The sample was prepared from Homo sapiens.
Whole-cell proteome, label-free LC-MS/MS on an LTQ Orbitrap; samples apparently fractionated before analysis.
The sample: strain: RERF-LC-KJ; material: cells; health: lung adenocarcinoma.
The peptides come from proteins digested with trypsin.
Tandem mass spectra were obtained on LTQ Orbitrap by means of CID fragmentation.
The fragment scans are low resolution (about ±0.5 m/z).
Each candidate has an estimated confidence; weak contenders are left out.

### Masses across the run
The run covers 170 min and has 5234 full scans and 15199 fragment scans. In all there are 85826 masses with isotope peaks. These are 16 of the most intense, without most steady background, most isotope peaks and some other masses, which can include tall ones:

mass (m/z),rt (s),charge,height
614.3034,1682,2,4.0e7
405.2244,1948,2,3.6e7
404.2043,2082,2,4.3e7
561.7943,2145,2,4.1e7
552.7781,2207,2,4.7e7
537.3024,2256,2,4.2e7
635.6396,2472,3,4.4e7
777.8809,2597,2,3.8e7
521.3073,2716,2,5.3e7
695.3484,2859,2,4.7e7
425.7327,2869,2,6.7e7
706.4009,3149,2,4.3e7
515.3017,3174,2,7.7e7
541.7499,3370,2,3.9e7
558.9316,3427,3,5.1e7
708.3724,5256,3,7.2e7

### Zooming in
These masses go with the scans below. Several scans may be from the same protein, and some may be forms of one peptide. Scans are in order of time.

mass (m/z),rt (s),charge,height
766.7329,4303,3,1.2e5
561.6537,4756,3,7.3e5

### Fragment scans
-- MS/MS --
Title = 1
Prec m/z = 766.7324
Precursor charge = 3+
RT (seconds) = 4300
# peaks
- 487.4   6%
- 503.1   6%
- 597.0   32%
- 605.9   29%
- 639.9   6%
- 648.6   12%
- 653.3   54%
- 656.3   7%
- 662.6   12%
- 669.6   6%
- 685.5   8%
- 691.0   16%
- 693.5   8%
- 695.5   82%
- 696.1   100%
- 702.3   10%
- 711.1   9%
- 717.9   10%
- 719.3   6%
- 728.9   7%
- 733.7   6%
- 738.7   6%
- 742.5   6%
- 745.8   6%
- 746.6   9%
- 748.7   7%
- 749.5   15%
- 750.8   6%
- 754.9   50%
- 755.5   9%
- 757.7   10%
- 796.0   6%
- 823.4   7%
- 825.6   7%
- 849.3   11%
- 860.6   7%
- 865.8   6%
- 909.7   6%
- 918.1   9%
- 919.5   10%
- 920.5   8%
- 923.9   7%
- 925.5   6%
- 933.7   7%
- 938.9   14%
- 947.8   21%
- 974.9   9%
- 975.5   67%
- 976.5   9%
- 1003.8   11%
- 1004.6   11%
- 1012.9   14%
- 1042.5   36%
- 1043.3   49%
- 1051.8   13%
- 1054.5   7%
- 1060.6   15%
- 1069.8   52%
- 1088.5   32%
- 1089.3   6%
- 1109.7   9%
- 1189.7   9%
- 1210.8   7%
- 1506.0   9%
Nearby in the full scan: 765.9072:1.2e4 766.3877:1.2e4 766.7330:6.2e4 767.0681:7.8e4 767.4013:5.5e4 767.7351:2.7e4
Marked peaks:
745.8 → b16^2
938.9 → b21^2
719.3 → y8-NH3
919.5 → a10
597.0 → y13^2 or b13^2
Peptide call: SETTGLSGLTGTSGQLAGVTGTSSK with an M+1 precursor (unlikely) or AAFKTLSGAQDSEAAFAKLDQK with an M+1 precursor (unlikely)
Different peptides fit this precursor.

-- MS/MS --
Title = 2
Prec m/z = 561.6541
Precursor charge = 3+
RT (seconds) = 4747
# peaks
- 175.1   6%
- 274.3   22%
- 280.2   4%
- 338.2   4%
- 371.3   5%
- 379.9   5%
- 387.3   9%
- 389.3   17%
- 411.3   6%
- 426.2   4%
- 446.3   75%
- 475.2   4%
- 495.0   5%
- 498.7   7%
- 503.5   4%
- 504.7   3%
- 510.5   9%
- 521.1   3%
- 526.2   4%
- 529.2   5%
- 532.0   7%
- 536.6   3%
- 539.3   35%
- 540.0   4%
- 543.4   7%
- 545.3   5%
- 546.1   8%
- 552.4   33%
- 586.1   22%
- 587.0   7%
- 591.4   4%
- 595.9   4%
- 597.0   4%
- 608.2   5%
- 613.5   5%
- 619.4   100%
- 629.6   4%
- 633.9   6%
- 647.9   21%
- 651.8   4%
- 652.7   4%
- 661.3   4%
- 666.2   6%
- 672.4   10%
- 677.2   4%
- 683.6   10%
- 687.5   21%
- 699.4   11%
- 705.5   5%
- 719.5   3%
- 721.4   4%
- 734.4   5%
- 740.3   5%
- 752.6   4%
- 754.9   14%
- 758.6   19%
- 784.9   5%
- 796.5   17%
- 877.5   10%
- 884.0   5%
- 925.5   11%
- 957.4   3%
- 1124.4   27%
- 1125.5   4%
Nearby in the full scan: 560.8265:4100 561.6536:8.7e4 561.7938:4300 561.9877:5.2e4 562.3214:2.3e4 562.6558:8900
Marked peaks:
175.1 → y1 +R
274.3 → y2 +V
371.3 → y3 +P
619.4 → y12^2
734.4 → y14^2 +TE
446.3 → b4
687.5 → b6 +KL
705.5 → b14^2
754.9 → b15^2 +V
647.9 → b13-H2O^2
Peptide call: NTTEKLGVSAPTIPVR (possible)

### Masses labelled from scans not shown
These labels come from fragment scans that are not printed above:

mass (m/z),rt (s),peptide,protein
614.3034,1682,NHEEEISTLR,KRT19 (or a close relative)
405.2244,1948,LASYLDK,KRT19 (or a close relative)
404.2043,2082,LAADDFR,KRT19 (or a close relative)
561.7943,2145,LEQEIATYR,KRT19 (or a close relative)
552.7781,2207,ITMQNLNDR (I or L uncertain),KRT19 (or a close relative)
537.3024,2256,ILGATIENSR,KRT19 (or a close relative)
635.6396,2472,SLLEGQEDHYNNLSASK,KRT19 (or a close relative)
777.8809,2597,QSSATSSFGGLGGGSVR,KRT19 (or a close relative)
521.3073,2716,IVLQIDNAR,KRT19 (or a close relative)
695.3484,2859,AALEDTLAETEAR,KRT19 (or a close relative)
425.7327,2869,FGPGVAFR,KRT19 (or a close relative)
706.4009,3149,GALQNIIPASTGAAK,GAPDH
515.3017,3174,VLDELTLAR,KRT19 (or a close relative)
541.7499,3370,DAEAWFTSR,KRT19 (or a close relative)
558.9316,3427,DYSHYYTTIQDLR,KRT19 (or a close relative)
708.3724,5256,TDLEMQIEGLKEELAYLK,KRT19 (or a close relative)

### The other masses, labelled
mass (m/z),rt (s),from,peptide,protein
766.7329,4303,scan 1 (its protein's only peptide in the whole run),SETTGLSGLTGTSGQLAGVTGTSSK with an M+1 precursor (only a guess),"MUC19, if the peptide is right (rests on one peptide)"
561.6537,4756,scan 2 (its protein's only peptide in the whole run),NTTEKLGVSAPTIPVR (uncertain),"MDM1, if the peptide is right (rests on one peptide)"